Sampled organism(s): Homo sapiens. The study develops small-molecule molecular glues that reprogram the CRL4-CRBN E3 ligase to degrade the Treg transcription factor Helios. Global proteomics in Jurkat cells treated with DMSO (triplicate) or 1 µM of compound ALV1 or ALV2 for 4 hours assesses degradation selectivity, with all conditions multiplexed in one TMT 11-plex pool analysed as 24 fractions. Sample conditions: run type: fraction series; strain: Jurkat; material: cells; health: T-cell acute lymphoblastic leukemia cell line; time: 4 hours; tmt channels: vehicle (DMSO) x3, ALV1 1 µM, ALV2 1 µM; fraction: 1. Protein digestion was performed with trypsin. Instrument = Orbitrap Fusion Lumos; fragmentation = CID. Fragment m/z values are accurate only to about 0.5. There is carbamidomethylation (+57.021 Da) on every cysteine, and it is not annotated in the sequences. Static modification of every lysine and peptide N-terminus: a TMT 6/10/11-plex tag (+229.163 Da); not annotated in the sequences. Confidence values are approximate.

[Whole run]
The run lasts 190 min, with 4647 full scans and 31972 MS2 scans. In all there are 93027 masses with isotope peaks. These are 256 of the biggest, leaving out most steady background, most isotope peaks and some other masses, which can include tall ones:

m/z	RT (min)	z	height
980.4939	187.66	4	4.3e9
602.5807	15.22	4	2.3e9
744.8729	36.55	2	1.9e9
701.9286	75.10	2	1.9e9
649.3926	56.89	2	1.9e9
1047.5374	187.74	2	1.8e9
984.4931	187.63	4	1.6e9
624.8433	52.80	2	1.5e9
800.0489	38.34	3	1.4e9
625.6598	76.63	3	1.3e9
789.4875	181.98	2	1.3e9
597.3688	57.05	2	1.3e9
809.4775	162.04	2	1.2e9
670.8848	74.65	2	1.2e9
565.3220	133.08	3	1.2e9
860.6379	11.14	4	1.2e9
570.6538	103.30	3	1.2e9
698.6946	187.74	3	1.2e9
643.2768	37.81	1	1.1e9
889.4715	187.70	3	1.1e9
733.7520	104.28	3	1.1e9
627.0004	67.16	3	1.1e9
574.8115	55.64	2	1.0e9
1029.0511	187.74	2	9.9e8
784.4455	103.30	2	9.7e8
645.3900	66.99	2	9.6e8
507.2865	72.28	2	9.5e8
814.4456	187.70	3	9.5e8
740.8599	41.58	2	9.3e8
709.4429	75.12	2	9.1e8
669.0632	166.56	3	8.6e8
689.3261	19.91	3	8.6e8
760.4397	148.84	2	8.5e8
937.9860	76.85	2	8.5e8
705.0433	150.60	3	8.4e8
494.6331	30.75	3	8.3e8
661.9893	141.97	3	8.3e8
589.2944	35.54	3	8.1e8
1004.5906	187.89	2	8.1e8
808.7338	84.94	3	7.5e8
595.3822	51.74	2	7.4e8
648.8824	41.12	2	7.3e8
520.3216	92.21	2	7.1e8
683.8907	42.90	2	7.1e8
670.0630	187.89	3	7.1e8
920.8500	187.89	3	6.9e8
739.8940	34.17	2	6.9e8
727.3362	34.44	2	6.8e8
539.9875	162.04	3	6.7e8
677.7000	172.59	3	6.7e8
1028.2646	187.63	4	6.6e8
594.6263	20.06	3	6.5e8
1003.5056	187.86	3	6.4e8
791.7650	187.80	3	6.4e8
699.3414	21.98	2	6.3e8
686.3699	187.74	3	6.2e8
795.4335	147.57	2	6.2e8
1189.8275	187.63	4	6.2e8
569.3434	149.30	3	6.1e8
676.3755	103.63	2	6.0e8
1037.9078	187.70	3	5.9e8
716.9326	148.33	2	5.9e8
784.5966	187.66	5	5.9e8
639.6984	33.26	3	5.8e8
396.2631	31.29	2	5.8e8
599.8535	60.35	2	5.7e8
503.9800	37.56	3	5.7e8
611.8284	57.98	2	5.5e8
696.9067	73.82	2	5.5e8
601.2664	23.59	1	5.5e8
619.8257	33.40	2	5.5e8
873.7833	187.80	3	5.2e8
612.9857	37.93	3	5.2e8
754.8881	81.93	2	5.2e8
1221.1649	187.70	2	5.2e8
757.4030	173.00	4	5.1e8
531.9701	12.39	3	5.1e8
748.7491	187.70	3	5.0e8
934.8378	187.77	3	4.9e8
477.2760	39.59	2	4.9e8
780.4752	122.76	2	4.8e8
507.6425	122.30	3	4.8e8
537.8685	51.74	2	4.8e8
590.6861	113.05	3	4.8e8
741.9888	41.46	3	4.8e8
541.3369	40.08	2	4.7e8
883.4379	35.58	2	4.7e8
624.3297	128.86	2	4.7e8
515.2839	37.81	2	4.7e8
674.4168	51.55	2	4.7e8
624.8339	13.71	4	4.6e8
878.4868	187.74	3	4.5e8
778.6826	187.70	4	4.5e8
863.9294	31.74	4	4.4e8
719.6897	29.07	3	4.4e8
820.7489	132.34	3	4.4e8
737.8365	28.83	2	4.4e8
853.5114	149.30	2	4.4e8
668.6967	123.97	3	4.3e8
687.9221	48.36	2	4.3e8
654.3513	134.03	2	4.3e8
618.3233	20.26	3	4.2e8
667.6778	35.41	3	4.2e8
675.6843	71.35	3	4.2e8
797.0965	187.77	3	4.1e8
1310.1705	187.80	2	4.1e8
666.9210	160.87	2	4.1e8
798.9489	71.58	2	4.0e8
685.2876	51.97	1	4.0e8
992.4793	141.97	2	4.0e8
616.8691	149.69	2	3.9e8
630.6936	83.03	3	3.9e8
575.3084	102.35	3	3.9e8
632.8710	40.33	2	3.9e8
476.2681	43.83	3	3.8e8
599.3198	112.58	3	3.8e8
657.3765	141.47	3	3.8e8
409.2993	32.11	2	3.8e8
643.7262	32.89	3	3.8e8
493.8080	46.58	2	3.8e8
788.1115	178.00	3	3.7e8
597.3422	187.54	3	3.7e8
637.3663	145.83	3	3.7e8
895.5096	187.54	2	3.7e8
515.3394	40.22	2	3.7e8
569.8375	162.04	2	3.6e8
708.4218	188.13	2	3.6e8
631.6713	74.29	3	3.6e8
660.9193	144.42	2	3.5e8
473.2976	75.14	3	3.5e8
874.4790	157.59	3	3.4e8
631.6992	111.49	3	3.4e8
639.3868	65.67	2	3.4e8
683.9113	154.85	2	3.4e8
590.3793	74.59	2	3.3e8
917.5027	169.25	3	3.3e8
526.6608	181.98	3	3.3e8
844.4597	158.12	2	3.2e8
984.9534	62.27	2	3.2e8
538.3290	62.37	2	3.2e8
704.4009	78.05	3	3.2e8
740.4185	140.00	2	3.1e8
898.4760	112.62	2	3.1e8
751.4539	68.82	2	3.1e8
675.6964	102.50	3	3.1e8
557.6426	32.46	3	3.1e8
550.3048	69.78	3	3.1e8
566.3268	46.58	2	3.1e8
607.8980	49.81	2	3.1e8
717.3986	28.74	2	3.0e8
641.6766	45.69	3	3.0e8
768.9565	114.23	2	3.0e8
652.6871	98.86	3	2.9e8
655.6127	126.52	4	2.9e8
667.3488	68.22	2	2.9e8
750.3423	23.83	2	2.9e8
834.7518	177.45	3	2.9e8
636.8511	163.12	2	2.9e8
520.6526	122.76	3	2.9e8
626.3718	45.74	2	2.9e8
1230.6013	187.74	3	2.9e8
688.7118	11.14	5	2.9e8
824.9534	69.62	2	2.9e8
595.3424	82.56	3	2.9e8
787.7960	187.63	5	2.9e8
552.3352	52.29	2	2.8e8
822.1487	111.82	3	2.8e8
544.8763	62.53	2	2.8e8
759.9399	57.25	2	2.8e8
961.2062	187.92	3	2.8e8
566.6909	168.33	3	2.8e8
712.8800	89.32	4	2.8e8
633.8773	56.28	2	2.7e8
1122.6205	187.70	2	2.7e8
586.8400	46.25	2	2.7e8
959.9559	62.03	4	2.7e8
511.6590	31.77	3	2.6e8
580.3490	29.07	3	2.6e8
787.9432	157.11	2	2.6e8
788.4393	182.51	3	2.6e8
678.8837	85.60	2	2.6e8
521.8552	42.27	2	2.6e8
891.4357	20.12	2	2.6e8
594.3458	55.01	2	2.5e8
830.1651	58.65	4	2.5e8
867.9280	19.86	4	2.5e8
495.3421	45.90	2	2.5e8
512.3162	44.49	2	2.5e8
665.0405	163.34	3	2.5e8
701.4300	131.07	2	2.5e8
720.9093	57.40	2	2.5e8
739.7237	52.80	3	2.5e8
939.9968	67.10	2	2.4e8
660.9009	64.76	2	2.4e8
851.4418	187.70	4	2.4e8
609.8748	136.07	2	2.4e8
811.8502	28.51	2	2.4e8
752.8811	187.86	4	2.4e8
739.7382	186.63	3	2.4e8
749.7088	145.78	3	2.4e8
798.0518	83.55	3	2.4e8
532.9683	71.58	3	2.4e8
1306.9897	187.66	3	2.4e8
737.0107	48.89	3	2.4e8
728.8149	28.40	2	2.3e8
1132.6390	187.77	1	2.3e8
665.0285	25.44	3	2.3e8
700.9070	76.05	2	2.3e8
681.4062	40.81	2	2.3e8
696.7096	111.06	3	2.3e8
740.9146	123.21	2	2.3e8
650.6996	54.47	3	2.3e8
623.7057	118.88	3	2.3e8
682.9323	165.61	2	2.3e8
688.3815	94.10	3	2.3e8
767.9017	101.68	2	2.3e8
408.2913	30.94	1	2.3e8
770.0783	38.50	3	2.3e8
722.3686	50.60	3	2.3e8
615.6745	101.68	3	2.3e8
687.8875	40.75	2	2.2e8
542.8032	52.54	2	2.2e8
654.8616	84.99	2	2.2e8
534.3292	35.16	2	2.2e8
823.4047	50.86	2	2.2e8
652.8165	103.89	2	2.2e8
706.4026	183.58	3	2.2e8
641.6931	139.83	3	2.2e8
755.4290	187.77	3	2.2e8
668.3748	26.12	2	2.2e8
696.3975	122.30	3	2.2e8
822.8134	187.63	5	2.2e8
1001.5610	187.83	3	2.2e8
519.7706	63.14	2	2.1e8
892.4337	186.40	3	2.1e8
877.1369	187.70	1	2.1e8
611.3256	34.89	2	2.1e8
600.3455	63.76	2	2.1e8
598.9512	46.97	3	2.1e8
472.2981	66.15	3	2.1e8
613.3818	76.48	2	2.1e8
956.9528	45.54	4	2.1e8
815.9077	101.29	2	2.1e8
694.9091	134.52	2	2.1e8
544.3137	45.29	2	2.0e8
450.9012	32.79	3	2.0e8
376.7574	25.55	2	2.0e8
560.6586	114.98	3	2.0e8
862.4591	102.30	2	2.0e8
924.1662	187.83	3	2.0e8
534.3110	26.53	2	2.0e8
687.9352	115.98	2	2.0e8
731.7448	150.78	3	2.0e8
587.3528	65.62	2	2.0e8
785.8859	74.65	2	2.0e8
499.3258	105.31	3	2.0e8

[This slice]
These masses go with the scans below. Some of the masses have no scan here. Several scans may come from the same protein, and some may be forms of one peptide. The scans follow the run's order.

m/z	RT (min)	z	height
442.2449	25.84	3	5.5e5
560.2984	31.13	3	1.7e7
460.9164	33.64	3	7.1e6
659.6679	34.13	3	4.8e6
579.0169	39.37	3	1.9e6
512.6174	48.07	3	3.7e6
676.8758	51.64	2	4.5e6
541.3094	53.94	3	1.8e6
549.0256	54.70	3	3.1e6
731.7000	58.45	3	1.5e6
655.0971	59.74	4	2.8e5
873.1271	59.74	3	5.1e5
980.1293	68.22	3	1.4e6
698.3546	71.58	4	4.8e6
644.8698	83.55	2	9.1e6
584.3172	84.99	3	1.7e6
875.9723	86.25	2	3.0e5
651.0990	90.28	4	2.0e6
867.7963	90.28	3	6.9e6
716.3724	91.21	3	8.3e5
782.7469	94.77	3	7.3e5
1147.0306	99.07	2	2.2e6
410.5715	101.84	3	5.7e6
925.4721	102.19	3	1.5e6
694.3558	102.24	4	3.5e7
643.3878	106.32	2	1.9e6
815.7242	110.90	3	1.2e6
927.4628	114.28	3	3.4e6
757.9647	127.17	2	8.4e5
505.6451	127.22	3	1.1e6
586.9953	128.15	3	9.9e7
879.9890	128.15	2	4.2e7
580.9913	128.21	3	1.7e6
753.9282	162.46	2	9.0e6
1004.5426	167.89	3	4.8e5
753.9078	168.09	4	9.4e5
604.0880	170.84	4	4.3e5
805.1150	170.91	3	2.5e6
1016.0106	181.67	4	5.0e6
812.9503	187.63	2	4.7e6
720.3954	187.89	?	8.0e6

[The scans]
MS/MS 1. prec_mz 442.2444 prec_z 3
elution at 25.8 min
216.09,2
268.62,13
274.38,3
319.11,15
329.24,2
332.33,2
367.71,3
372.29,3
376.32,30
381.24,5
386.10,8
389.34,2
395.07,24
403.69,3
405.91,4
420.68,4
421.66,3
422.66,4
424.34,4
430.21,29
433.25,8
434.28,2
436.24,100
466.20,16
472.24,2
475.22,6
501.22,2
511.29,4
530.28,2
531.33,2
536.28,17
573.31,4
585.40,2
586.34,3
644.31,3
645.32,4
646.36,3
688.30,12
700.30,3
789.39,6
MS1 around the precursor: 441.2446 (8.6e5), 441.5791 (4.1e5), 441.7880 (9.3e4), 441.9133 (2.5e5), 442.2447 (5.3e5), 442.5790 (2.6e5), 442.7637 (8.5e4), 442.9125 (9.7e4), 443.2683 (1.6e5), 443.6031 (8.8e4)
Interpretation: ELTDTCK (highly likely, 95%)
From: SWI/SNF complex subunit SMARCC1 (SMARCC1, Q92922)
Annotation:
436.24 precursor-H2O+++
376.32 y1
395.07 b5++
536.28 y2
466.20 b6-H2O++
319.11 y3++
268.62 y2++
688.30 b4
386.10 b5-H2O++
789.39 b5
573.31 b3
472.24 b2

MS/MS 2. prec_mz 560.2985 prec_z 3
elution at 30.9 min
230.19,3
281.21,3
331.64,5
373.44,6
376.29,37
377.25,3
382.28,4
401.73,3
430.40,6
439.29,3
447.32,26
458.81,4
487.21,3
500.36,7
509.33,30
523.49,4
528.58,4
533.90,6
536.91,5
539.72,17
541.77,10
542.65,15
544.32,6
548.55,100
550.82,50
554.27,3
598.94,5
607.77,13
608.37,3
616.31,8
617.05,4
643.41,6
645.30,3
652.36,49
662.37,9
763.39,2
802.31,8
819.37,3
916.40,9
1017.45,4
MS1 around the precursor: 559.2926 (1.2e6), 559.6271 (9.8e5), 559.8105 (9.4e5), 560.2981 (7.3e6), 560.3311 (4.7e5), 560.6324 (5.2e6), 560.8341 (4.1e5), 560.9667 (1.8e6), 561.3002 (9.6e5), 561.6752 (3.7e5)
Interpretation: EQEWNTTNAK (almost certain, 99%)
From: RAB7A-interacting MON1-CCZ1 complex subunit 1 (RIMOC1, A6NDU8)
Annotation:
550.82 b7-H2O++
652.36 b9++
376.29 y1
509.33 b6++
447.32 y2
607.77 b8-H2O++
662.37 y4
916.40 b5
616.31 b3
802.31 b4
500.36 b6-H2O++
544.32 y3-NH3
643.41 b9-H2O++
331.64 y4++
382.28 y5++
1017.45 b6
458.81 b5++
645.30 y4-NH3
377.25 y1 iso1
487.21 b2
281.21 y3++
439.29 y6++
763.39 y5

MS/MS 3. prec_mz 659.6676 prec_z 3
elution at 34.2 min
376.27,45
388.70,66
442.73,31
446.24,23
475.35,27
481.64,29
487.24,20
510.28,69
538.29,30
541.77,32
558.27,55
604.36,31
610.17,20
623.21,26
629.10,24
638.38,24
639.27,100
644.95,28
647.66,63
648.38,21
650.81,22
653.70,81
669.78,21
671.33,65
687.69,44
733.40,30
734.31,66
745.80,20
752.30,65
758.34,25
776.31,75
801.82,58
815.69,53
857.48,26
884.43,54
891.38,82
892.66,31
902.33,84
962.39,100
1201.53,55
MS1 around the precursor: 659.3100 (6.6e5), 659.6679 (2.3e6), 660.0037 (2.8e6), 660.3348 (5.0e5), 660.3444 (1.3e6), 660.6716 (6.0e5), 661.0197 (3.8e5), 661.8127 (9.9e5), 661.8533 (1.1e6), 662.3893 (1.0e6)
Interpretation: QEALSGSLADHEYTAR (almost certain, 99%)
From: Histone lysine demethylase PHF8 (PHF8, Q9UPP1)
Annotation:
639.27 y5
962.39 y8
902.33 b15++ or b7
891.38 y7
776.31 y6
510.28 y4
734.31 b12++
671.33 b4
1201.53 b10
558.27 b3
884.43 b7-H2O
815.69 b13++
538.29 y9++
481.64 y8++
644.95 y12-H2O++
857.48 b14-H2O++
758.34 b5
446.24 y7++
669.78 b11++
487.24 b2
610.17 y11++
745.80 y14++

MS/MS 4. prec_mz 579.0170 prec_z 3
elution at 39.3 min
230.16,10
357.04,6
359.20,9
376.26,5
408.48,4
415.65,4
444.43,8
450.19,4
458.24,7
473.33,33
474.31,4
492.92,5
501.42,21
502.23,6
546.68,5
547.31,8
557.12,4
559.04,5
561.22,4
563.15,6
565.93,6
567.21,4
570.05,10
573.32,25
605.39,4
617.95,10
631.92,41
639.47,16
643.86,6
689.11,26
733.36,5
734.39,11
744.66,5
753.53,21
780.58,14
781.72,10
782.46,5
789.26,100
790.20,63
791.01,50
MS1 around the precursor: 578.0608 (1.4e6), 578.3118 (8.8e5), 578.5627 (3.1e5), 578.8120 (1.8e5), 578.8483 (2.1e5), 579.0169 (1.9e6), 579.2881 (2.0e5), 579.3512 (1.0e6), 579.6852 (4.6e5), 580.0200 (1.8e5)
Interpretation: EVFENGKPK (almost certain, 99%)
From: Serine/threonine-protein phosphatase 2B catalytic subunit gamma isoform (PPP3CC, P48454)
Annotation:
631.92 b7++
473.33 y2
689.11 y8++
573.32 precursor-H2O+++
501.42 y5++
639.47 y7++
734.39 b4
444.43 y4++ or b6-H2O++
458.24 b2
565.93 y6++
376.26 y1
605.39 b3
474.31 y2 iso1

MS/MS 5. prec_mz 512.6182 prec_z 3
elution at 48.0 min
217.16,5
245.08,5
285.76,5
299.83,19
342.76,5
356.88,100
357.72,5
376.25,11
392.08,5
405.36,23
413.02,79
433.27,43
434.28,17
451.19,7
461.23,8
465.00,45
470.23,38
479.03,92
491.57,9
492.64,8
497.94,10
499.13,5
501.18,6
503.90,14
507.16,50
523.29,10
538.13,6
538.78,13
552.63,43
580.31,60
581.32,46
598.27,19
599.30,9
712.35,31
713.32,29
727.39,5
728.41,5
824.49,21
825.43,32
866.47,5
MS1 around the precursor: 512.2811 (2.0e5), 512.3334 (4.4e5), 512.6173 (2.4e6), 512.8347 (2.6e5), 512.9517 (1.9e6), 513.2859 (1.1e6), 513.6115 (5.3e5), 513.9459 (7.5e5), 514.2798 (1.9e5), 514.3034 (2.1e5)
Interpretation: SSGHNPFFGK (almost certain, 99%)
From: Protein DOP1B (DOP1B, Q9Y3R5)
Annotation:
356.88 b5++
479.03 b7++
413.02 y5++
580.31 y3
552.63 b8++
433.27 y2
470.23 y6++
712.35 b5
405.36 b6++
824.49 y5
598.27 b4
299.83 b4++
434.28 y2 iso1
538.78 y7++
376.25 y1
599.30 b4 iso1
461.23 b3
217.16 y2++
727.39 y4

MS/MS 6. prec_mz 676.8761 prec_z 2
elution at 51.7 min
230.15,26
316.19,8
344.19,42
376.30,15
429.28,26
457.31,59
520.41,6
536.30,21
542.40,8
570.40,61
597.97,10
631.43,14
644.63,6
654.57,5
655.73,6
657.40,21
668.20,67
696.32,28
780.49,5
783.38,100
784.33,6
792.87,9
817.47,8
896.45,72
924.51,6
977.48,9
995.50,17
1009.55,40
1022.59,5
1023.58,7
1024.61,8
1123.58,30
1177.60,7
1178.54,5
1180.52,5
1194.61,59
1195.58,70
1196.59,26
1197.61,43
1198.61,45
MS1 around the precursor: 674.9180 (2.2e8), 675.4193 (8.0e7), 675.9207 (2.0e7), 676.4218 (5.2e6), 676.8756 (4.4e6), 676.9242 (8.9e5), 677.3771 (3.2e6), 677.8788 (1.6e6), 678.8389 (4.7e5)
Interpretation: NLLSCCK (highly likely, 90%) / NILSCCK (less likely, 10%)
From: NF-X1-type zinc finger protein NFXL1 (NFXL1, Q6ZNB6) (or a close relative)
Annotation (first sequence):
783.38 y4
896.45 y5
668.20 precursor-H2O++
570.40 b3
457.31 b2
344.19 b1
1009.55 y6
696.32 y3
429.28 a2
657.40 b4
536.30 y2
376.30 y1
977.48 b6
817.47 b5
316.19 a1
542.40 a3
784.33 y4 iso1

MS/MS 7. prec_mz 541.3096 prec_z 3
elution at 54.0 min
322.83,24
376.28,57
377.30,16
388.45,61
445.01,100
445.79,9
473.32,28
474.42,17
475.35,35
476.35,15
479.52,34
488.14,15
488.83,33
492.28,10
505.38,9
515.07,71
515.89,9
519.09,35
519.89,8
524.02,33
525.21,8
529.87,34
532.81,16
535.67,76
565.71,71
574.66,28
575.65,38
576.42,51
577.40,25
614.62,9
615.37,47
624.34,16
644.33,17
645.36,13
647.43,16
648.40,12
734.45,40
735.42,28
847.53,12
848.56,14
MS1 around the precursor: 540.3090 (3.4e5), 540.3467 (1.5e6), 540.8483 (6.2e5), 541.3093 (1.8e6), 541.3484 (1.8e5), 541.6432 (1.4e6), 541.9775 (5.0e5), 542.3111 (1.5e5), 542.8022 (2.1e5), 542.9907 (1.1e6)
Interpretation: YNHMLSATVK (almost certain, 99%)
From: Condensin complex subunit 1 (NCAPD2, Q15021)
Annotation:
445.01 b5++
535.67 precursor-H2O+++
388.45 b4++
376.28 y1
576.42 y3
615.37 y9++
734.45 y5
475.35 y2
524.02 b7++
577.40 y3 iso1
322.83 b3++
644.33 b3
647.43 y4
377.30 y1 iso1
476.35 y2 iso1
488.14 b6++
847.53 y6

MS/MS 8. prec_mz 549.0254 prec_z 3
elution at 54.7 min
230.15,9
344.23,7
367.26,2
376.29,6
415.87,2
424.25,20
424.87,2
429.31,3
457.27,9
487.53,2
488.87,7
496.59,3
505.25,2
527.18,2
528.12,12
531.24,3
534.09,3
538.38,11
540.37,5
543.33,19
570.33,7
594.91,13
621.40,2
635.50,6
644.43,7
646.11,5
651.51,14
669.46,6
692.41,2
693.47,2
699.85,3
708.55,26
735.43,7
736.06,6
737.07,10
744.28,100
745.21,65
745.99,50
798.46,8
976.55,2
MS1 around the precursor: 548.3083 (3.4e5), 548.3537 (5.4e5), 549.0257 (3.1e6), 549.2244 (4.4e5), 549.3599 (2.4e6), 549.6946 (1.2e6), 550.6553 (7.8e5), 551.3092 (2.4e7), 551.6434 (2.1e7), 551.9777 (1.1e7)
Interpretation: NLLVENKK (almost certain, 99%)
From: Pre-mRNA-splicing factor 18 (PRPF18, Q99633)
Annotation:
424.25 y3++
543.33 precursor-H2O+++
651.51 y7++
594.91 y6++
538.38 y5++
457.27 b2
798.46 b5
570.33 b3
344.23 b1
488.87 y4++
376.29 y1
635.50 b7++
669.46 b4
429.31 a2
367.26 y2++
976.55 y4

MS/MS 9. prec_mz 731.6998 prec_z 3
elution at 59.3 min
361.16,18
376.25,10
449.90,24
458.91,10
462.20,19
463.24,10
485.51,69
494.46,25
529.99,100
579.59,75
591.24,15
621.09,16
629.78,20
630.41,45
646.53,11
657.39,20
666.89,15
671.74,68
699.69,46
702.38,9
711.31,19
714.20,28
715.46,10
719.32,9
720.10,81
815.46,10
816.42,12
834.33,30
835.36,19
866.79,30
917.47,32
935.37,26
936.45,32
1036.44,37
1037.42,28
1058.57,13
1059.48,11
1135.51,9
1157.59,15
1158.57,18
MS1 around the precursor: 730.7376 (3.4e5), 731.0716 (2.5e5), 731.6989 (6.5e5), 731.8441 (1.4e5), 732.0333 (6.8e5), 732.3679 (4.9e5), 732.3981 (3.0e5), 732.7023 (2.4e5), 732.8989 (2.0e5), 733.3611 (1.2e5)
Interpretation: GSS[Formyl]GVGLTAAVTTDQETGER (about even, 45%) / GS[Formyl]SGVGLTAAVTTDQETGER (about even, 40%)
From: DNA replication licensing factor MCM3 (MCM3, P25205)
Annotation (first sequence):
529.99 b10++
579.59 b11++
1036.44 y9
936.45 b18-H2O++
834.33 y7
1037.42 y9 iso1
935.37 y8
629.78 b12++
462.20 y4
835.36 y7 iso1
361.16 y3
1157.59 b11
591.24 y5
1058.57 b10
1059.48 b10 iso1
815.46 b7
458.91 b8++
1135.51 y10
702.38 b6
719.32 y6

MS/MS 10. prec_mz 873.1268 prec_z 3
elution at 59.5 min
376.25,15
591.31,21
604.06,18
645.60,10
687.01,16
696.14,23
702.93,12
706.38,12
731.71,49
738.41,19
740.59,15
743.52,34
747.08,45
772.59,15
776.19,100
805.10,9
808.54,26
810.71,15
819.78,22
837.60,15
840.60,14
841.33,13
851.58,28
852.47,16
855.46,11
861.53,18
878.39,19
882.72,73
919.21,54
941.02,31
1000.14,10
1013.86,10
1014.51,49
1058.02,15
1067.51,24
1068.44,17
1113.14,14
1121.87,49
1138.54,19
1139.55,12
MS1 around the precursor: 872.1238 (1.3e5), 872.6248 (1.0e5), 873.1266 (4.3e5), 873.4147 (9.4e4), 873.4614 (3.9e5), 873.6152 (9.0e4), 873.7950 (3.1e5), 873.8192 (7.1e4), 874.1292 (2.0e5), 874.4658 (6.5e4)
Interpretation: HSPAGSQALQTTAASELM[Oxidation]SQK (highly likely, 90%)
From: NF-X1-type zinc finger protein NFXL1 (NFXL1, Q6ZNB6)
Annotation:
776.19 b14++
1121.87 b20++
851.58 y5
1067.51 y7
819.78 b15++
591.31 y3
738.41 y4 or a6
1138.54 y8
604.06 b10++
1068.44 y7 iso1
852.47 y5 iso1
740.59 b13++
376.25 y1
706.38 y11++
1139.55 y8 iso1
1013.86 b18++

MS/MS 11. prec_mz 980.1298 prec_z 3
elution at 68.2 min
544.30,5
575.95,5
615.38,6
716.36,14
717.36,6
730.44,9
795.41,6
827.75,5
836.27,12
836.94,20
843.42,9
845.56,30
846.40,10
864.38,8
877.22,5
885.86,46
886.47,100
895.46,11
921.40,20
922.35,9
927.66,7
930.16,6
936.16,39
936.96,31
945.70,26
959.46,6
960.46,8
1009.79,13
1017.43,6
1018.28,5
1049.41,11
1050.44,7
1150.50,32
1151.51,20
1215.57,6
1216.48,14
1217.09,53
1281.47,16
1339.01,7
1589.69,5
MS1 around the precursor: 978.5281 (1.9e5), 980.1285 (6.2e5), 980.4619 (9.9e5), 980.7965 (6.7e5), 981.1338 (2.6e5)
Interpretation: GGTVADLDEQDEETVTAGGKEDED (almost certain, 99%)
From: SWI/SNF complex subunit SMARCC1 (SMARCC1, Q92922)
Annotation:
1217.09 b20++
885.86 b15-H2O++
1150.50 y9
845.56 b14++
945.70 b16++
1151.51 y9 iso1
921.40 y6
1281.47 b21++
1009.79 b18++
836.27 b14-H2O++
1049.41 y8
843.42 b7
730.44 b6 or b12++
922.35 y6 iso1
960.46 y7-H2O
864.38 y5
1050.44 y8 iso1
1215.57 b10
615.38 b5
544.30 b4
575.95 y9++

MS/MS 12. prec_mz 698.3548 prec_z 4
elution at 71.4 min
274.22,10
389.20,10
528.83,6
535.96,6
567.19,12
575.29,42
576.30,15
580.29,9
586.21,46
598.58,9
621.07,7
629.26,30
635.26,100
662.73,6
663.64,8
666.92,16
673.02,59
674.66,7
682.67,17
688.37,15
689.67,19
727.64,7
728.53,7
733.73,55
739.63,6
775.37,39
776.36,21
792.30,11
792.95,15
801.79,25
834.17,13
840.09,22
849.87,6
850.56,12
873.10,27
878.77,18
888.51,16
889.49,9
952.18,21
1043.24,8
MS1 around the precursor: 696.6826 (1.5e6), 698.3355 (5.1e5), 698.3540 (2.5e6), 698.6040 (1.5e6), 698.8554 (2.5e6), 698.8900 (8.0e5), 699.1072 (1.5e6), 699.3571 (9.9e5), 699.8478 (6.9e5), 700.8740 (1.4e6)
Interpretation: HPNQQHVVATGGQDGM[Oxidation]LSIWDVR (almost certain, 99%)
From: Nucleoporin Nup43 (NUP43, Q8NFH3)
Annotation:
635.26 b16+++
673.02 b17+++
586.21 b15+++
575.29 y4
775.37 y6
873.10 b22+++
840.09 b21+++
776.36 y6 iso1
952.18 b16++
878.77 b15++
888.51 y7
576.30 y4 iso1
688.37 y5
567.19 b14+++
792.30 b13++
274.22 y2
389.20 y3
889.49 y7 iso1
621.07 b9++
728.53 b12++
849.87 b14++
535.96 b7++
528.83 b13+++
739.63 b19+++

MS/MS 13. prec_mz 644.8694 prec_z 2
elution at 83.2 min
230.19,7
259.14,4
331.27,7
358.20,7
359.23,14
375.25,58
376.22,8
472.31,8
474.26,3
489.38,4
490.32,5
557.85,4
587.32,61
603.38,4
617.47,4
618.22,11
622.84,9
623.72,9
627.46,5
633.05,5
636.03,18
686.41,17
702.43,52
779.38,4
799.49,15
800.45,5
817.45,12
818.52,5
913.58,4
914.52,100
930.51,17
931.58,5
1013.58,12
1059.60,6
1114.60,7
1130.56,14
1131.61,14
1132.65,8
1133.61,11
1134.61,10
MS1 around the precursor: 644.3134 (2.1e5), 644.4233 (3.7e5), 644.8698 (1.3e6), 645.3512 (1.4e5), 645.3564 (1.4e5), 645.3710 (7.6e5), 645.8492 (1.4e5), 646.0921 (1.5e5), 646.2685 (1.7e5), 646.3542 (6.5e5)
Interpretation: EIDVIDVTR (almost certain, 99%)
From: Histone lysine demethylase PHF8 (PHF8, Q9UPP1)
Annotation:
914.52 b6
587.32 b3
375.25 y3
702.43 y6
636.03 precursor-H2O++
930.51 y8
686.41 b4
799.49 b5
359.23 b1
817.45 y7
1013.58 b7
376.22 y3 iso1
472.31 b2
1114.60 b8
331.27 a1
358.20 y3-NH3
931.58 y8 iso1
818.52 y7 iso1
490.32 y4
603.38 y5
259.14 y2-NH3
913.58 y8-NH3

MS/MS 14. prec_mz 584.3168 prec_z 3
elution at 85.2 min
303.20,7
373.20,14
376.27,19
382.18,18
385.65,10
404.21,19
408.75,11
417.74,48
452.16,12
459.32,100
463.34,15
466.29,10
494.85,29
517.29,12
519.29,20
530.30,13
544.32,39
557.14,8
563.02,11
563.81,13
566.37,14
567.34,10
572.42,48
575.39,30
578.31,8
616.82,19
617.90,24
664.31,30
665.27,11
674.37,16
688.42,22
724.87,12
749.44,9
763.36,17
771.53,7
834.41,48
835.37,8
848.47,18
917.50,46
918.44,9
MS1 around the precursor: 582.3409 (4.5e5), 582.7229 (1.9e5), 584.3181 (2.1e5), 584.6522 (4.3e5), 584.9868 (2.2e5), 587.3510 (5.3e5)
Interpretation: STTPM[Oxidation]APGVFLTQR (almost certain, 99%)
From: Histone lysine demethylase PHF8 (PHF8, Q9UPP1)
Annotation:
459.32 y8++
417.74 b6++
834.41 b6
917.50 y8
544.32 b9++
664.31 y5
494.85 b8++ or y9++
617.90 b10++
519.29 b3
616.82 y11++
404.21 y3
382.18 y6++ or b5++
763.36 b5 or y6
674.37 b11++
517.29 y4
724.87 b12++
665.27 y5 iso1
466.29 b7++
918.44 y8 iso1
578.31 precursor-H2O+++
835.37 b6 iso1
303.20 y2

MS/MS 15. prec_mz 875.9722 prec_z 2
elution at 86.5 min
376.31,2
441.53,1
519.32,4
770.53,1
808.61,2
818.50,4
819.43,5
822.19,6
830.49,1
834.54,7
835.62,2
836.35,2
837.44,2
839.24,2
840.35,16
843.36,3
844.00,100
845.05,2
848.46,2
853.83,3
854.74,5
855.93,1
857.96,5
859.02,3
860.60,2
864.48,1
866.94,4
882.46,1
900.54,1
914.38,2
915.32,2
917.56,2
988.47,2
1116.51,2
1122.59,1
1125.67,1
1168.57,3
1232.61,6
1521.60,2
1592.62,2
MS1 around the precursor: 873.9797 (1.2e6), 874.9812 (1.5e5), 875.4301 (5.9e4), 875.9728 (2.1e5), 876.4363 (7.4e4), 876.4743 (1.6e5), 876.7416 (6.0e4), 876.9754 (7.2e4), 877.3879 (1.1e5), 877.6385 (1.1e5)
Same neutral mass as scan 14, at another charge. Recurring here: that scan's b3, b6 and y8.
Interpretation: STTPM[Oxidation]APGVFLTQR (about even, 60%)
From: Histone lysine demethylase PHF8 (PHF8, Q9UPP1), if the peptide is right
Annotation:
834.54 b6
1232.61 y11
866.94 precursor-H2O++
519.32 b3
917.56 y8
835.62 b6 iso1

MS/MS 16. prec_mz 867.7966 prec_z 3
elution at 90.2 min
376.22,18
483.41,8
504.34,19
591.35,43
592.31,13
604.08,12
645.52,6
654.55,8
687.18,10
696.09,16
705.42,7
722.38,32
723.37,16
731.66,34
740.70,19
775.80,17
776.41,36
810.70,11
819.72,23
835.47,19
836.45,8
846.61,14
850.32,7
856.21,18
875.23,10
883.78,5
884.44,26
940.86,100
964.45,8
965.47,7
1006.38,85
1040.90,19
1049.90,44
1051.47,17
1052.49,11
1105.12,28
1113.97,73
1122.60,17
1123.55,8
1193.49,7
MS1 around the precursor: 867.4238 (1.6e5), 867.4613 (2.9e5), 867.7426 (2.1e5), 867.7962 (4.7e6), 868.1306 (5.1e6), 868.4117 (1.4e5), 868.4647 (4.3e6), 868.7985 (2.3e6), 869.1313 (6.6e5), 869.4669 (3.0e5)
Relative to scan 10, the neutral mass is about 15.99 Da lighter. Recurring here: that scan's b10++, b13++, b14++, b15++, y1 and y3. Moved by the same mass, divided by the ion's charge: scan 10's b20++ to 1113.97, y5 to 835.47, y7 to 1051.47, y8 to 1122.60.
Interpretation: HSPAGSQALQTTAASELMSQK (almost certain, 99%)
From: NF-X1-type zinc finger protein NFXL1 (NFXL1, Q6ZNB6)
Annotation:
940.86 b17++
1006.38 b18++
1113.97 b20++
1049.90 b19++
591.35 y3
731.66 b13-H2O++
722.38 y4
884.44 b16++
819.72 b15++
740.70 b13++
504.34 y2
835.47 y5
376.22 y1
1051.47 y7
1122.60 y8
775.80 b14++
696.09 b12-H2O++
723.37 y4 iso1
592.31 y3 iso1
604.08 b10++
1052.49 y7 iso1
1123.55 y8 iso1
836.45 y5 iso1
654.55 b11++
483.41 b8++
964.45 y6
1193.49 y9
645.52 b11-H2O++

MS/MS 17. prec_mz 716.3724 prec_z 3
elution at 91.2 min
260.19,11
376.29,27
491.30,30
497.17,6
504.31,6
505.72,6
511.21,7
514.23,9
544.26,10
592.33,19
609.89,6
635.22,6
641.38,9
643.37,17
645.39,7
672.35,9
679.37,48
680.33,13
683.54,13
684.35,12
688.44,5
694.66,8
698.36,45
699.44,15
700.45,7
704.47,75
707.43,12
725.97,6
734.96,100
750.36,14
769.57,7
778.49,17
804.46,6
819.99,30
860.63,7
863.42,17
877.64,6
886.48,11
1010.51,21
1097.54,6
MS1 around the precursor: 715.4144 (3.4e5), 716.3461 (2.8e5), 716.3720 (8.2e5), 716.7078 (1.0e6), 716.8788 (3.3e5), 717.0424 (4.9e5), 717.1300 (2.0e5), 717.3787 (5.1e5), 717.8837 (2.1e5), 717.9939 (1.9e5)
Interpretation: VQSTAFFSGDQASTDK (almost certain, 99%)
From: Ribonuclease H2 subunit B (RNASEH2B, Q5TBB1)
Annotation:
734.96 b12++
679.37 y4
698.36 b5-H2O
491.30 y2
819.99 b14-H2O++
376.29 y1
1010.51 b7
592.33 y3
863.42 b6
778.49 b13++
750.36 y5
680.33 y4 iso1
707.43 y11-H2O++
886.48 b15++
544.26 b3
769.57 b13-H2O++
645.39 b4
877.64 b15-H2O++
635.22 b10++
505.72 b7++
725.97 b12-H2O++
1097.54 b8
497.17 y7++
688.44 a5

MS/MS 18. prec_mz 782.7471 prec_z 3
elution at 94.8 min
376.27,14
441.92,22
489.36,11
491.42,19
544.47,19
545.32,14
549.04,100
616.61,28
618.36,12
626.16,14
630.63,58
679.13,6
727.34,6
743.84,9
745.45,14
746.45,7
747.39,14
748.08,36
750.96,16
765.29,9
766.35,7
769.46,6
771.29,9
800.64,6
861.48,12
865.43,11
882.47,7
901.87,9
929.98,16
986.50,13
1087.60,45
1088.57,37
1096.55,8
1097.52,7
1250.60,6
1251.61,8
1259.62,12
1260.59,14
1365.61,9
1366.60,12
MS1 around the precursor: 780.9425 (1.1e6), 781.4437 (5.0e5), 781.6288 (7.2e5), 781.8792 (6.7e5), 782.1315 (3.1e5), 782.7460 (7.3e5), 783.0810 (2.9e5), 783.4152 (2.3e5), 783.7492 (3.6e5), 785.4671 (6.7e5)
Interpretation: SLDISHVDYPENEEIK (almost certain, 99%)
From: WD repeat-containing protein 11 (WDR11, Q9BZH6)
Annotation:
549.04 b8++
630.63 b9++
1087.60 y7
1088.57 y7 iso1
441.92 b6++
544.47 y7++
491.42 b7++
747.39 y4
376.27 y1
626.16 y8++
745.45 b5
1259.62 b9
861.48 y5
618.36 y3
489.36 y2
1365.61 y9
743.84 b11++
901.87 y13++
1096.55 b8
746.45 b5 iso1
882.47 b6
1097.52 b8 iso1
679.13 b10++
1250.60 y8
727.34 b5-H2O
800.64 b12++

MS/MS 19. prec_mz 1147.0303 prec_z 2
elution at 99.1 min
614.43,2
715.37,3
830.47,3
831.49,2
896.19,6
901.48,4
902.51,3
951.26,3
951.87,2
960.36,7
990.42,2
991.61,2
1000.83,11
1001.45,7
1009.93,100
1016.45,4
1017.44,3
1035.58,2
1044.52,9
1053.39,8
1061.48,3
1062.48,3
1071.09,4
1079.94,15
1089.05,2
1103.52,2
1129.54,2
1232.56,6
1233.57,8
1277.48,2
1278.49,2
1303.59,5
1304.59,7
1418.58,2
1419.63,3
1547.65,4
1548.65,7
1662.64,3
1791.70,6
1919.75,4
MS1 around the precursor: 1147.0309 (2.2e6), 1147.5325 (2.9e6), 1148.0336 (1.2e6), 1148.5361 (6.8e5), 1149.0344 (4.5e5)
Interpretation: LGDVTDADSEADENEQVSAV (highly likely, 90%)
From: Rap guanine nucleotide exchange factor 6 (RAPGEF6, Q8TEU7)
Annotation:
1044.52 y10-NH3
1232.56 b10
1303.59 b11
1547.65 b13
1016.45 b8
901.48 b7
1017.44 b8 iso1
1061.48 y10
1662.64 y16-NH3
715.37 b5
902.51 b7 iso1
830.47 b6
1418.58 b12
1103.52 b9
614.43 b4
990.42 y9
1277.48 y12

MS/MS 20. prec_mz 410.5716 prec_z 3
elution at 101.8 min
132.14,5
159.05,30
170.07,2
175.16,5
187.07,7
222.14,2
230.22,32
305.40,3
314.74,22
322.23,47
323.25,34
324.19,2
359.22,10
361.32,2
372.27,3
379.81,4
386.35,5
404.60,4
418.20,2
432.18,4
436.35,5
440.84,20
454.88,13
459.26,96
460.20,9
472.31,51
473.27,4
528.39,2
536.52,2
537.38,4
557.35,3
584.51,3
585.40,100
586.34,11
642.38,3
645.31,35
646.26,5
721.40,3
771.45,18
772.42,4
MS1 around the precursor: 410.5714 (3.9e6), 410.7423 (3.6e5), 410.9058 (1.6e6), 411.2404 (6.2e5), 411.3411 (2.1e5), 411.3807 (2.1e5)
Interpretation: ELLWHFR (almost certain, 99%)
From: Phosphatidylinositol 4,5-bisphosphate 3-kinase catalytic subunit gamma isoform (PIK3CG, P48736)
Annotation:
585.40 b3
459.26 y3
472.31 b2
322.23 y2
645.31 y4
230.22 y3++
159.05 Imm-W
771.45 b4
454.88 b5++
586.34 b3 iso1
359.22 b1
460.20 y3 iso1
436.35 y6++
386.35 b4++
646.26 y4 iso1
175.16 y1
379.81 y5++
473.27 b2 iso1
772.42 b4 iso1
557.35 a3
528.39 b6++

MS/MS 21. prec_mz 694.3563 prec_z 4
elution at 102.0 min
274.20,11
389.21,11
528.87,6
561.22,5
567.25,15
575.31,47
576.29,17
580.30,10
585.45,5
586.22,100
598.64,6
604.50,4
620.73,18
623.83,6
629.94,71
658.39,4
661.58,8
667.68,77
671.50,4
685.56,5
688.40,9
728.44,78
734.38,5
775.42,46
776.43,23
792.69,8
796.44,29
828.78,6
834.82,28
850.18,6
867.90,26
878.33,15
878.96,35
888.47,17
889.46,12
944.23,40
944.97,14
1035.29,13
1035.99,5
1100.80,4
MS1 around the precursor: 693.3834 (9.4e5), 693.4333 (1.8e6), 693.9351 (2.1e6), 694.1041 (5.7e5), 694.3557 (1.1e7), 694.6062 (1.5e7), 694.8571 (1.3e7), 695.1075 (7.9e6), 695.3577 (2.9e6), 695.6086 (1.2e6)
Compared with scan 12, the neutral mass is about 15.99 Da lighter. The peaks in common include scan 12's b15++, b15+++, y2, y3, y4, y5, y6 and y7. Moved by the same mass, divided by the ion's charge: scan 12's b16++ to 944.23, b16+++ to 629.94, b17+++ to 667.68.
Interpretation: HPNQQHVVATGGQDGMLSIWDVR (almost certain, 99%)
From: Nucleoporin Nup43 (NUP43, Q8NFH3)
Annotation:
586.22 b15+++
728.44 b12++
667.68 b17+++
629.94 b16+++
575.31 y4
775.42 y6
944.23 b16++
796.44 b20+++
776.43 y6 iso1
620.73 b9++
576.29 y4 iso1
888.47 y7
878.33 b15++
567.25 b14+++
1035.29 y19++ or b18-H2O++
889.46 y7 iso1
274.20 y2
389.21 y3
688.40 y5
792.69 b13++
850.18 b14++
585.45 b8++
1100.80 b19++

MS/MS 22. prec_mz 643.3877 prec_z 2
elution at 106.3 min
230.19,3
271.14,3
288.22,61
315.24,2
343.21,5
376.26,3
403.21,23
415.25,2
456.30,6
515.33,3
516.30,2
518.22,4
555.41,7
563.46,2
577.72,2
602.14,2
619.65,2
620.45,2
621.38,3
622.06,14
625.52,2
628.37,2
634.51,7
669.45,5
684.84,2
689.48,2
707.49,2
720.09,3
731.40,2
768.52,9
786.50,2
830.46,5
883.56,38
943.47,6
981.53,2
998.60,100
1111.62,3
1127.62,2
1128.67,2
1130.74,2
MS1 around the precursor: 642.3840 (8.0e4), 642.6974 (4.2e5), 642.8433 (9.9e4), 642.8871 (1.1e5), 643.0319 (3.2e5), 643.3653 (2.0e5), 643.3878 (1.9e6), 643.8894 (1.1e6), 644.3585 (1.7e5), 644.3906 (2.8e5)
Interpretation: LIVNVN[Deamidated]DLR (almost certain, 99%)
From: DNA replication licensing factor MCM3 (MCM3, P25205)
Annotation:
998.60 b7
288.22 y2
883.56 b6
403.21 y3
768.52 b5
634.51 precursor-H2O++
555.41 b3
456.30 b2
943.47 y8
343.21 b1
830.46 y7
669.45 b4
518.22 y4
271.14 y2-NH3
1111.62 b8
731.40 y6
981.53 b7-NH3
315.24 a1

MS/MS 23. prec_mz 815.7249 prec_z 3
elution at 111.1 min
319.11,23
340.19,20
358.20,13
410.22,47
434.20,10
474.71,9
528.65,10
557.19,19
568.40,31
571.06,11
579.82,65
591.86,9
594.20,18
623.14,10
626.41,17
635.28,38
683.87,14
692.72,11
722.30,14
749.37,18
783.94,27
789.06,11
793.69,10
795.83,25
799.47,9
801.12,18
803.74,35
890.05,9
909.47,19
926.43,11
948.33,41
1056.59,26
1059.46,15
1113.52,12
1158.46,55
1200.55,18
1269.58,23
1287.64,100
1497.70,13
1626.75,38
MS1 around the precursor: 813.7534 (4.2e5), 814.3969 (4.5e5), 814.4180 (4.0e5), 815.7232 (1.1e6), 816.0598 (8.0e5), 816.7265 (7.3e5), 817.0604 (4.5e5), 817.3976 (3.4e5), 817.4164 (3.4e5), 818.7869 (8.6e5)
Interpretation: QPLPDEFGSSPLEPGACN[Deamidated]GSR (almost certain, 98%)
From: Ubiquitin carboxyl-terminal hydrolase 4 (USP4, Q13107)
Annotation:
1287.64 b10
579.82 y11++
1158.46 y11
410.22 y8++
948.33 y9
635.28 b10-H2O++
1626.75 b13
568.40 b3
1056.59 b7
319.11 y3
1269.58 b10-H2O
909.47 b6
749.37 b12++
1200.55 b9
594.20 y5
683.87 b11-H2O++
722.30 y7
1497.70 b12
358.20 b1
1113.52 b8
692.72 b11++
926.43 b16++
434.20 y4
623.14 y12++
474.71 y9++

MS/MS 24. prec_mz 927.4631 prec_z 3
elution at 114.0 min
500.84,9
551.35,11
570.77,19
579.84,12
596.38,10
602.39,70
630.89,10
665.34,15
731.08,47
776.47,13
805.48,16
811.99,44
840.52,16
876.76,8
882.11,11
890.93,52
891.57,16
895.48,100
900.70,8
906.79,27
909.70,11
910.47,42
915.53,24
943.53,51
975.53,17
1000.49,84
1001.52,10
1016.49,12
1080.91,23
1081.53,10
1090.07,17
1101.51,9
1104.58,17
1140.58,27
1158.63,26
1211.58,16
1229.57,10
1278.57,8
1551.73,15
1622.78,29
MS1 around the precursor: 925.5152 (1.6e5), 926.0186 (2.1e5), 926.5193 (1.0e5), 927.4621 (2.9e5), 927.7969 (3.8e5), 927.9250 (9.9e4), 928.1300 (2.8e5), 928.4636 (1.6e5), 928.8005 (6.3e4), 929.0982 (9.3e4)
Interpretation: VDPTYGLESSCIAGTGPDEPEK (almost certain, 99%)
From: SWI/SNF complex subunit SMARCC1 (SMARCC1, Q92922)
Annotation:
1000.49 y7
602.39 y3
890.93 b15++
943.53 y6
811.99 b13++
910.47 b16-H2O++
1622.78 b13
1140.58 y9-H2O
1158.63 y9
1080.91 b19-H2O++
1090.07 b19++
1104.58 b8
975.53 b7
805.48 b5
1211.58 y10-H2O
840.52 b14++
1551.73 b12
776.47 b12++
579.84 y9++
1016.49 b18-H2O++
882.11 b15-H2O++
551.35 y8++
1229.57 y10
596.38 b9++
1001.52 y7 iso1
500.84 y7++
1101.51 y8
1278.57 b10

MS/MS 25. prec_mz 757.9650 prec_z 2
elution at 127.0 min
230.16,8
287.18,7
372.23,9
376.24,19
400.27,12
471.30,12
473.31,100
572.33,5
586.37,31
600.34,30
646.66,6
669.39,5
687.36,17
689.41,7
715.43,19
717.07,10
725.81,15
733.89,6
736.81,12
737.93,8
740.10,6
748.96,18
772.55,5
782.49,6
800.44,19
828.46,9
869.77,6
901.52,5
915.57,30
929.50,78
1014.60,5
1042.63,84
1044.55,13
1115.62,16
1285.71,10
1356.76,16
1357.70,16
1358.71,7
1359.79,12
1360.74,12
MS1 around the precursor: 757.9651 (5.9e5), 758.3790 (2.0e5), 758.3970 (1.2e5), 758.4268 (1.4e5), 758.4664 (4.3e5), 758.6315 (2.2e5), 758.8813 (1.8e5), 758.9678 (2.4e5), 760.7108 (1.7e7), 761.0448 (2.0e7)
Interpretation: GLAESLELPK (almost certain, 99%)
From: Fanconi anemia group E protein (FANCE, Q9HB96)
Annotation:
473.31 y2
1042.63 b8
929.50 b7
586.37 y3
915.57 y6
600.34 b4
376.24 y1
800.44 b6
715.43 y4
748.96 precursor-H2O++
687.36 b5
1115.62 y8
1044.55 y7
471.30 b3
400.27 b2
828.46 y5
372.23 a2
287.18 b1
782.49 b6-H2O
669.39 b5-H2O
572.33 a4
901.52 a7
1014.60 a8
772.55 a6

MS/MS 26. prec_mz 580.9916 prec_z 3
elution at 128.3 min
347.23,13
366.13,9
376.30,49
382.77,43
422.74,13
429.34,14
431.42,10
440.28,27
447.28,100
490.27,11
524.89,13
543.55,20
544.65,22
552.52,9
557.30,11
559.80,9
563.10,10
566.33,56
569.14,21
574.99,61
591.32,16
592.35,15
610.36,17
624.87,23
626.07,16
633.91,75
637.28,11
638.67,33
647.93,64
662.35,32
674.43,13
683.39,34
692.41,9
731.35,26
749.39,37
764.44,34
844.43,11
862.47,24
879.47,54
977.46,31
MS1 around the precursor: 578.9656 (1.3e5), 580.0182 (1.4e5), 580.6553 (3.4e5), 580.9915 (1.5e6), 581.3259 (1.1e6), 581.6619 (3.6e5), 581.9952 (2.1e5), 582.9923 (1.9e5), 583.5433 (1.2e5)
Interpretation: DFVASIDAT[Dehydrated]YAK (highly likely, 90%)
From: DNA replication licensing factor MCM3 (MCM3, P25205)
Annotation:
447.28 y2
647.93 b10++
574.99 precursor-H2O+++
566.33 b9++
879.47 y6
376.30 y1
382.77 y5++
749.39 b5
764.44 y5
683.39 b11++
662.35 b4
977.46 b7
440.28 y6++
731.35 b5-H2O
862.47 b6
610.36 y3
591.32 b3
429.34 y2-H2O
422.74 b6-H2O++
524.89 b8++
674.43 b11-H2O++
347.23 y4++
844.43 b6-H2O
557.30 b9-H2O++

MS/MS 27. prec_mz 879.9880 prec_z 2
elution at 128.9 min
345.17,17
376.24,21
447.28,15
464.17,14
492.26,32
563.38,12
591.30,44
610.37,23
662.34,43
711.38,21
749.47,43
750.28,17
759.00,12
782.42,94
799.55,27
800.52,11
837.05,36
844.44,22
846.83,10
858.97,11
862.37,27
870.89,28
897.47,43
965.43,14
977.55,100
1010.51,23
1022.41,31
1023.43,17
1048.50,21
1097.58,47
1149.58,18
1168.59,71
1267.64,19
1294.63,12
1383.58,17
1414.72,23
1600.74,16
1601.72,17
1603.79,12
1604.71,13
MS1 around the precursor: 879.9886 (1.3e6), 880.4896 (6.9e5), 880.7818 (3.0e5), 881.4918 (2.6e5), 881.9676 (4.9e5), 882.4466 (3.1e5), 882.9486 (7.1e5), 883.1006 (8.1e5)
Against scan 26, this peptide measures about 18.01 Da heavier. Recurring here: scan 26's b3, b4, b5, b6, b7, y1, y2 and y3. Shifted by that mass: scan 26's y5 to 782.42, y6 to 897.47.
Interpretation: DFVASIDATYAK (almost certain, 99%)
From: DNA replication licensing factor MCM3 (MCM3, P25205)
Annotation:
977.55 b7
782.42 y5
1168.59 y9
1097.58 y8
591.30 b3
897.47 y6
749.47 b5
662.34 b4
492.26 b2
870.89 precursor-H2O++
862.37 b6
1414.72 y11
1010.51 y7
610.37 y3
844.44 b6-H2O
376.24 y1
1048.50 b8
711.38 y4
1267.64 y10
1149.58 b9
345.17 b1
750.28 b5 iso1
1383.58 b11
447.28 y2
464.17 a2
1294.63 b10-H2O
563.38 a3

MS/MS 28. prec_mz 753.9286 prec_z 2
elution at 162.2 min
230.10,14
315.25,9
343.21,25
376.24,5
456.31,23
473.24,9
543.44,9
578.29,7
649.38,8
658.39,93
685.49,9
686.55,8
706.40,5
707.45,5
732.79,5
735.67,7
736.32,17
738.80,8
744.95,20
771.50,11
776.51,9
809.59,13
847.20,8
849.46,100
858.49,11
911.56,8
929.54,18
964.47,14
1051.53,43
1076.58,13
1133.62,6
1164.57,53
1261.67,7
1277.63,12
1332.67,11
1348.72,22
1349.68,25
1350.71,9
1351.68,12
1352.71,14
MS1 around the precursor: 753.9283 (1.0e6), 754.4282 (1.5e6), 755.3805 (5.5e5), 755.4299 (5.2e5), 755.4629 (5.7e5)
Interpretation: LLSDLSAFGGAAR (almost certain, 99%)
From: BLOC-2 complex member HPS6 (HPS6, Q86YV9)
Annotation:
849.46 y9
658.39 b4
1164.57 y12
1051.53 y11
343.21 b1
456.31 b2
744.95 precursor-H2O++
929.54 b7
736.32 y8
964.47 y10
1076.58 b8
858.49 b6
1332.67 b12
771.50 b5
315.25 a1
543.44 b3
911.56 b7-H2O
649.38 y7
578.29 y6
1261.67 b11
1133.62 b9

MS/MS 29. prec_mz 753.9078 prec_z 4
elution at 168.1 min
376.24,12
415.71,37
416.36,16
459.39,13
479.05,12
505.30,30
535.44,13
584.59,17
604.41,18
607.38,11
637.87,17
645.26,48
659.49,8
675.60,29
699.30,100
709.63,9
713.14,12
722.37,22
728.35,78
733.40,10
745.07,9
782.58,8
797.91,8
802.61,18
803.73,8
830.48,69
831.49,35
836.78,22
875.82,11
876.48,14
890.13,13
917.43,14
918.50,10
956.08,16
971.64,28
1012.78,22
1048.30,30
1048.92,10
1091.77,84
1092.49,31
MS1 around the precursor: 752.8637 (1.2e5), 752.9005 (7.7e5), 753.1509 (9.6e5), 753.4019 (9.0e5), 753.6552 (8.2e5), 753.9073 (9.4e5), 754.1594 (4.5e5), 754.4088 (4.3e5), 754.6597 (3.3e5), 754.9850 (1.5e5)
Interpretation: KPPQPPGPCWFCLASPEVEK as its M+1 isotope (almost certain, 99%)
From: CWF19-like protein 1 (CWF19L1, Q69YN2)
Annotation:
1091.77 b15++
830.48 y5
415.71 y5++
831.49 y5 iso1
1048.30 b14++
505.30 y2
1012.78 b13++
802.61 b10++
604.41 y3
956.08 b12++
917.43 y6
459.39 y6++
376.24 y1
875.82 b11++
733.40 y4
918.50 y6 iso1
709.63 b9++
797.91 y11++

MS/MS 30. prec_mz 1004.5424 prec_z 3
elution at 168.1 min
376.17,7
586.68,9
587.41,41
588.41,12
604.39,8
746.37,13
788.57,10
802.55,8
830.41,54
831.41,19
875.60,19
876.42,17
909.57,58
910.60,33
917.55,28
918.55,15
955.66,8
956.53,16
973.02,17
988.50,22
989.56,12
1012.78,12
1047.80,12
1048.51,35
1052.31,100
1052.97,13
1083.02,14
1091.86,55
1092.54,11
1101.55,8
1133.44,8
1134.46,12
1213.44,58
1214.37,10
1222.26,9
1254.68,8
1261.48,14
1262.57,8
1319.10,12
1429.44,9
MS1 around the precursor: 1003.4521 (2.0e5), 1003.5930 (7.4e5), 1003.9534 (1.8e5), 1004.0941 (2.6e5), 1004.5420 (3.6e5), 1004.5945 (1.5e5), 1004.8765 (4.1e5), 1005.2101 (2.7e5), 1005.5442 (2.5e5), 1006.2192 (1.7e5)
Interpretation: KPPQPPGPCWFCLASPEVEK (almost certain, 99%)
From: CWF19-like protein 1 (CWF19L1, Q69YN2)
Annotation:
1052.31 y16++
1213.44 y19++
909.57 b4
1091.86 b15++
830.41 y5
587.41 b1
1048.51 b14++
910.60 b4 iso1
917.55 y6
988.50 y7
831.41 y5 iso1
918.55 y6 iso1
1083.02 b15-NH3++ or b15-H2O++
588.41 b1 iso1
1012.78 b13++
1319.10 b19++
1101.55 y8
604.39 y3
802.55 b10++
376.17 y1

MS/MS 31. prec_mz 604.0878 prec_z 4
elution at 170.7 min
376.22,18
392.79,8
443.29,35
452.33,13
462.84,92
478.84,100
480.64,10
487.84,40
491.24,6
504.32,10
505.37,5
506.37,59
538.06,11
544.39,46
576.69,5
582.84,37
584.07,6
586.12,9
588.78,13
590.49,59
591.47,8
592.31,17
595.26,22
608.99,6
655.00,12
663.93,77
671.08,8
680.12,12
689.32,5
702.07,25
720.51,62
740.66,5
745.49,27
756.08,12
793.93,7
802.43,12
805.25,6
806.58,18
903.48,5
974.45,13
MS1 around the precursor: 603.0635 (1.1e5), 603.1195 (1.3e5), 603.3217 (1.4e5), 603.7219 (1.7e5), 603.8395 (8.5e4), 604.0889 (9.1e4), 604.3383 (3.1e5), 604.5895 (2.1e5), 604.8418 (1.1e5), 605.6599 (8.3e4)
Interpretation: NFPTITALEWSPSHNLK (almost certain, 99%)
From: WD repeat-containing protein 11 (WDR11, Q9BZH6)
Annotation:
462.84 y6++
663.93 y9++
720.51 y10++
506.37 y7++
544.39 b8++
745.49 b11++
702.07 b10++
376.22 y1
806.58 y12++
452.33 b6++
974.45 b7
655.00 y9-H2O++
756.08 y11++
802.43 b5
538.06 y12+++
504.32 y11+++
480.64 y10+++
793.93 b12++
491.24 b2
608.99 b9++
903.48 b6
740.66 y4
689.32 b4

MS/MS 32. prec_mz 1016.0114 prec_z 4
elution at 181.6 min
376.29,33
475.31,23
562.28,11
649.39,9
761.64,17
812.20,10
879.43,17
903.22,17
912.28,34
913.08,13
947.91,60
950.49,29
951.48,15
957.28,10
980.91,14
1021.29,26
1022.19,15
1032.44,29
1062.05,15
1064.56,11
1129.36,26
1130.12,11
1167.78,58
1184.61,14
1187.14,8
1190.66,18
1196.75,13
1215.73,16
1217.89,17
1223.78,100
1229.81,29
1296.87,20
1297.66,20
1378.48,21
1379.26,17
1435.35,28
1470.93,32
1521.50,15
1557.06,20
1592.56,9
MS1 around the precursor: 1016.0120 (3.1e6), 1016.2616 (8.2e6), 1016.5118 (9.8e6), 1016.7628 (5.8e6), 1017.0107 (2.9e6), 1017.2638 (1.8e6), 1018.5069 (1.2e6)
Interpretation: TNVANFPGHSGPITSIAFSEN[Deamidated]GYYLATAADDSSVK (less likely, 35%) / TN[Deamidated]VANFPGHSGPITSIAFSENGYYLATAADDSSVK (less likely, 20%) / TNVAN[Deamidated]FPGHSGPITSIAFSENGYYLATAADDSSVK (less likely, 20%)
From: Pre-mRNA-processing factor 19 (PRPF19, Q9UMS4), if the peptide is right
Annotation (first sequence):
947.91 b17++
1167.78 y20-H2O++ or b9
912.28 b16++
376.29 y1
950.49 y7
1021.29 b18++
1129.36 b20++
475.31 y2
1378.48 b24++
1296.87 b23++
761.64 b13++
879.43 y6
951.48 y7 iso1
1064.56 b19++
562.28 y3
812.20 b14++
649.39 y4

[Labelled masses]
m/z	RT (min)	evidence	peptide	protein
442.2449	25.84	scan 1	ELTDTCK	SMARCC1
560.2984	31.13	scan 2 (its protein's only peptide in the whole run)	EQEWNTTNAK	RIMOC1 (rests on one peptide)
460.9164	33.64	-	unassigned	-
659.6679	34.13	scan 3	QEALSGSLADHEYTAR	PHF8
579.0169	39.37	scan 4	EVFENGKPK	PPP3CC
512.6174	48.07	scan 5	SSGHNPFFGK	DOP1B
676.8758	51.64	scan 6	NLLSCCK	NFXL1 (or a close relative)
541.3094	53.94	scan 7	YNHMLSATVK	NCAPD2
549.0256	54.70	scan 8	NLLVENKK	PRPF18
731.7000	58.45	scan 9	GSS[Formyl]GVGLTAAVTTDQETGER (site uncertain)	MCM3
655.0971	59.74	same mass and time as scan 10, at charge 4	HSPAGSQALQTTAASELM[Oxidation]SQK	NFXL1
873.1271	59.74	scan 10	HSPAGSQALQTTAASELM[Oxidation]SQK	NFXL1
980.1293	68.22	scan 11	GGTVADLDEQDEETVTAGGKEDED	SMARCC1
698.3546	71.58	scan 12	HPNQQHVVATGGQDGM[Oxidation]LSIWDVR	NUP43
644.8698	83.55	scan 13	EIDVIDVTR	PHF8
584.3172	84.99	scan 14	STTPM[Oxidation]APGVFLTQR	PHF8
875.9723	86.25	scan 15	STTPM[Oxidation]APGVFLTQR (uncertain)	PHF8, if the peptide is right
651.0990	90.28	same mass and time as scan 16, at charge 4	HSPAGSQALQTTAASELMSQK	NFXL1
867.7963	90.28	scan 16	HSPAGSQALQTTAASELMSQK	NFXL1
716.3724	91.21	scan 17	VQSTAFFSGDQASTDK	RNASEH2B
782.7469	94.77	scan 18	SLDISHVDYPENEEIK	WDR11
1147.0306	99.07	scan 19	LGDVTDADSEADENEQVSAV	RAPGEF6
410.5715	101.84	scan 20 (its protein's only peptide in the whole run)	ELLWHFR	PIK3CG (rests on one peptide)
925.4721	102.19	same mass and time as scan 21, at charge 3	HPNQQHVVATGGQDGMLSIWDVR	NUP43
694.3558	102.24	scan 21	HPNQQHVVATGGQDGMLSIWDVR	NUP43
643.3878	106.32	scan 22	LIVNVN[Deamidated]DLR	MCM3
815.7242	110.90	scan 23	QPLPDEFGSSPLEPGACN[Deamidated]GSR	USP4
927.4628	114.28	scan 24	VDPTYGLESSCIAGTGPDEPEK	SMARCC1
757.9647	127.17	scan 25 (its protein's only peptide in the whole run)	GLAESLELPK	FANCE (rests on one peptide)
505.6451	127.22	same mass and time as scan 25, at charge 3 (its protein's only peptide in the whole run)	GLAESLELPK	FANCE (rests on one peptide)
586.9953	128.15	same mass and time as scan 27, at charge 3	DFVASIDATYAK	MCM3
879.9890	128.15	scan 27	DFVASIDATYAK	MCM3
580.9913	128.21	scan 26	DFVASIDAT[Dehydrated]YAK	MCM3
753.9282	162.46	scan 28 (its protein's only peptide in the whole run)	LLSDLSAFGGAAR	HPS6 (rests on one peptide)
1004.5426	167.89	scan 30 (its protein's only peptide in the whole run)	KPPQPPGPCWFCLASPEVEK	CWF19L1 (rests on one peptide)
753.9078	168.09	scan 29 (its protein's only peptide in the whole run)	KPPQPPGPCWFCLASPEVEK as its M+1 isotope	CWF19L1 (rests on one peptide)
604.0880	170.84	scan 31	NFPTITALEWSPSHNLK	WDR11
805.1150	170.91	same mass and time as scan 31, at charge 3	NFPTITALEWSPSHNLK	WDR11
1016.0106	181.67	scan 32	TNVANFPGHSGPITSIAFSEN[Deamidated]GYYLATAADDSSVK (only a guess)	PRPF19, if the peptide is right
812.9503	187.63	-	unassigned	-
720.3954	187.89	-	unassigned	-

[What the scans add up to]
- Scans 1, 11 and 24: 3 peptides of SWI/SNF complex subunit SMARCC1 (SMARCC1, Q92922). These scans cover residues 402-425, 751-772 and 840-846 of its 1105 residues.
- Scans 3, 13 and 14: 3 peptides of Histone lysine demethylase PHF8 (PHF8, Q9UPP1). These scans cover residues 192-200, 978-993 and 1005-1018 of its 1060 residues. Scan 15 may belong here too.
- Scans 6, 10 and 16: 2 peptides of NF-X1-type zinc finger protein NFXL1 (NFXL1, Q6ZNB6). These scans cover residues 64-84 and 760-766 of its 911 residues. 1 of the peptides could also come from a close relative.
- Scans 9, 22, 26 and 27: 3 peptides of DNA replication licensing factor MCM3 (MCM3, P25205). These scans cover residues 47-55, 82-93 and 372-391 of its 808 residues.
- Scans 18 and 31: 2 peptides of WD repeat-containing protein 11 (WDR11, Q9BZH6). These scans cover residues 609-625 and 869-884 of its 1224 residues.